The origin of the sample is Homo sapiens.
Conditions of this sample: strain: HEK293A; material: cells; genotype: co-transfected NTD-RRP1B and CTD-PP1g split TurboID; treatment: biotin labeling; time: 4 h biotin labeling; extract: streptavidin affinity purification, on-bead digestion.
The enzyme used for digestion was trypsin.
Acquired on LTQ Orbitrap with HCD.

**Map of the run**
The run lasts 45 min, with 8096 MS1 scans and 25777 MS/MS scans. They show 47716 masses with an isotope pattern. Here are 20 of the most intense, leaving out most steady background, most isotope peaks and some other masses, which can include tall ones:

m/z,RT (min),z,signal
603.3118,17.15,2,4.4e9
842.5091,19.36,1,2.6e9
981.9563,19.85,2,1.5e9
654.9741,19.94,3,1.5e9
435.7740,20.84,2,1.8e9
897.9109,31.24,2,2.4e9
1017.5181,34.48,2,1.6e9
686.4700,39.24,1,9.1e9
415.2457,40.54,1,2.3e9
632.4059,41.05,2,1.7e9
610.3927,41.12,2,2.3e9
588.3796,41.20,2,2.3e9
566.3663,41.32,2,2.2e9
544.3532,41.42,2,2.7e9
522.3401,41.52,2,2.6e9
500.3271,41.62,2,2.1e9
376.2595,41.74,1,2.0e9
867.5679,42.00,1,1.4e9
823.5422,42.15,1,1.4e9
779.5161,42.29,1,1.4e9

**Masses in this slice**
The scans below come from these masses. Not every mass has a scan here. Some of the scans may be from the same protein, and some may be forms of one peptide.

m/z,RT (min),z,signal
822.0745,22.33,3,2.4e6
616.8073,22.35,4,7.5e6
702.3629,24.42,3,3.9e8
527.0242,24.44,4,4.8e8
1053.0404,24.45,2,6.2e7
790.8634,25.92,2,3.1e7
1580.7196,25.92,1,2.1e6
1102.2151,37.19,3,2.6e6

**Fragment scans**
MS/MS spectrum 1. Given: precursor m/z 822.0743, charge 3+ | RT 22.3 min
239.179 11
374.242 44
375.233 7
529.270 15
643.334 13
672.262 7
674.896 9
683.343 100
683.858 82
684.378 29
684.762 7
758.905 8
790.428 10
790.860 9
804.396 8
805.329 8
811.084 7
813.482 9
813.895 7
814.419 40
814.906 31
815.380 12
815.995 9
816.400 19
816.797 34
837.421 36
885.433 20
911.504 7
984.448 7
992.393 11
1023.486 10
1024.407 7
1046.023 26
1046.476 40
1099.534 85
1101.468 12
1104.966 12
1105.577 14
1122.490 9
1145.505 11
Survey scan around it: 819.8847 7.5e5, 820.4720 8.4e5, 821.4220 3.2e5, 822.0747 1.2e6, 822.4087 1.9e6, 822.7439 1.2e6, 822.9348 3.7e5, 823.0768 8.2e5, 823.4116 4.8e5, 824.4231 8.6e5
Fragment assignments: y_3 +AKR 374.242, y_7 837.421, y_9 +AD 1023.486, y_12^2 +SRV 683.343, b_7 885.433, b_9 +VD 1099.534, b_14^2 814.419, b_18^2 1046.023, precursor-NH3^3 816.400
Leading candidate: VREEEIEVDSRVADNSFDAKR
Match probability: 90%
Not ruled out: none

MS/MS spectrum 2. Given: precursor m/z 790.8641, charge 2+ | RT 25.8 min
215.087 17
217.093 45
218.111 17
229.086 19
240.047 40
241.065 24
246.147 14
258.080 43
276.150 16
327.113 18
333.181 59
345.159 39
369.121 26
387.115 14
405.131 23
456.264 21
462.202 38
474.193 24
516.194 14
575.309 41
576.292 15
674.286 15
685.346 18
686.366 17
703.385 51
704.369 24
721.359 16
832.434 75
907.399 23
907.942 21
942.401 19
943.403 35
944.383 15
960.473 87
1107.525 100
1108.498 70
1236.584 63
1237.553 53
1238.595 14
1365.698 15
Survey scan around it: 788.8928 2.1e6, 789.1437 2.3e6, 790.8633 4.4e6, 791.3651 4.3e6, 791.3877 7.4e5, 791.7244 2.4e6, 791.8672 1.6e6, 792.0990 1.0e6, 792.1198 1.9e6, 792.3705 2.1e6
Fragment assignments: y_2 +AR 246.147, y_3 +S 333.181, y_5 +LE 575.309, y_6 +Q 703.385, y_7 +E 832.434, y_8 +Q 960.473, y_9 +F 1107.525, y_10 +E 1236.584, b_4 474.193, y_6-H2O 685.346, y_6-NH3 686.366, y_11-NH3^2 674.286
Leading candidate: SEQEFQEQLESAR
Match probability: 99%
Not ruled out: none

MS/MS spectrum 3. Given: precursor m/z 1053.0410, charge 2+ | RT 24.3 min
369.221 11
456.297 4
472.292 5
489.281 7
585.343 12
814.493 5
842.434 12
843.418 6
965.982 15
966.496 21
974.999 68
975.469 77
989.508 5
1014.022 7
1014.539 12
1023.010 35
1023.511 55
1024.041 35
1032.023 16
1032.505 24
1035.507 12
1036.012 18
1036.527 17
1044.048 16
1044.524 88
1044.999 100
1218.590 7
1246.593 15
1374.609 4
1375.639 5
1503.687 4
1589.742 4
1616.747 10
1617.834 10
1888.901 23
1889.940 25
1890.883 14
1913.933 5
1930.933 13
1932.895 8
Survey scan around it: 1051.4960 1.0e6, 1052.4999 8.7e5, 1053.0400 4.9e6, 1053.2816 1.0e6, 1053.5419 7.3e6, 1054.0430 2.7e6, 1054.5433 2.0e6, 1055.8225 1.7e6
Fragment assignments: y_4 489.281, b_4 456.297, b_5 +E 585.343, b_7 +QE 842.434, b_8 +F 989.508, b_10 +QE 1246.593, b_13 +QLE 1616.747, b_16 +SAR 1930.933, b_16^2 965.982, y_11-NH3 1375.639, y_12-NH3 1503.687, b_14-H2O^2 843.418, b_16-NH3 1913.933, precursor-H2O^2 1044.048, precursor-NH3^2 1044.524, b_16^2 iso1 966.496
Leading candidate: IVRSEQEFQEQLESARR
Match probability: 90%
Not ruled out: none

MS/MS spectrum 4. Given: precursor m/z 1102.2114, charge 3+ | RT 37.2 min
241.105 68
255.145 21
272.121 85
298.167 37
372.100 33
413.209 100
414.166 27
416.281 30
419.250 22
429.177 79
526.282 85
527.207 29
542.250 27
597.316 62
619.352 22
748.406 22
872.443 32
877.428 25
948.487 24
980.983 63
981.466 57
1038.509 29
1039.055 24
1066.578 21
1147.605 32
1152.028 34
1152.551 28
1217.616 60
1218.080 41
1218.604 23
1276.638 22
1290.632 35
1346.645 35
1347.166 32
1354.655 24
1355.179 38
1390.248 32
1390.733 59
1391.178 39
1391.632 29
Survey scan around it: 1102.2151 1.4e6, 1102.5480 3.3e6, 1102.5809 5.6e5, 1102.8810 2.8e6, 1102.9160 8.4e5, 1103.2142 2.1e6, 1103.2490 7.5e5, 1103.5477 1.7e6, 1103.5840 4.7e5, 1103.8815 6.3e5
Fragment assignments: y_3 +FPR 419.250, y_5 +LS 619.352, y_6 +E 748.406, y_7 +E 877.428, y_8 +A 948.487, y_10 +AQ 1147.605, y_11 +E 1276.638, y_18^2 980.983, y_23^2 1290.632, y_24^2 +Q 1354.655, b_3 +(+27.99)-IVG 298.167, b_4 +D 413.209, b_5 +L 526.282, b_6 +A 597.316, b_8 +QF 872.443, y_2-NH3 255.145, b_26-H2O^2 1391.178, b_26-NH3^2 1391.632, internal VGD 272.121, y_24^2 iso1 1355.179
Leading candidate: (+27.99)-IVGDLAQFMVQNGLSRAEAEAQAEELSFPR
Match probability: 40%
Not ruled out: none

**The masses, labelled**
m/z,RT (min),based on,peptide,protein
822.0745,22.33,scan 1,VREEEIEVDSRVADNSFDAKR,NOLC1
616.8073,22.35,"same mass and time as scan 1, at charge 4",VREEEIEVDSRVADNSFDAKR,NOLC1
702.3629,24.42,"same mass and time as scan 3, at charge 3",IVRSEQEFQEQLESARR,MCCC1
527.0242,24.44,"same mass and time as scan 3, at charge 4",IVRSEQEFQEQLESARR,MCCC1
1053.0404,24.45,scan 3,IVRSEQEFQEQLESARR,MCCC1
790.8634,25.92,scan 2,SEQEFQEQLESAR,MCCC1
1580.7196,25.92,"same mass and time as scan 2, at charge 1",SEQEFQEQLESAR,MCCC1
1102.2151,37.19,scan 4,(+27.99)-IVGDLAQFMVQNGLSRAEAEAQAEELSFPR (only a guess),"PC, if the peptide is right"

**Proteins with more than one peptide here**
- Scans 2 and 3: 2 peptides of Methylcrotonoyl-CoA carboxylase subunit alpha, mitochondrial (MCCC1, Q96RQ3). These scans cover residues 217-233 of its 725 residues.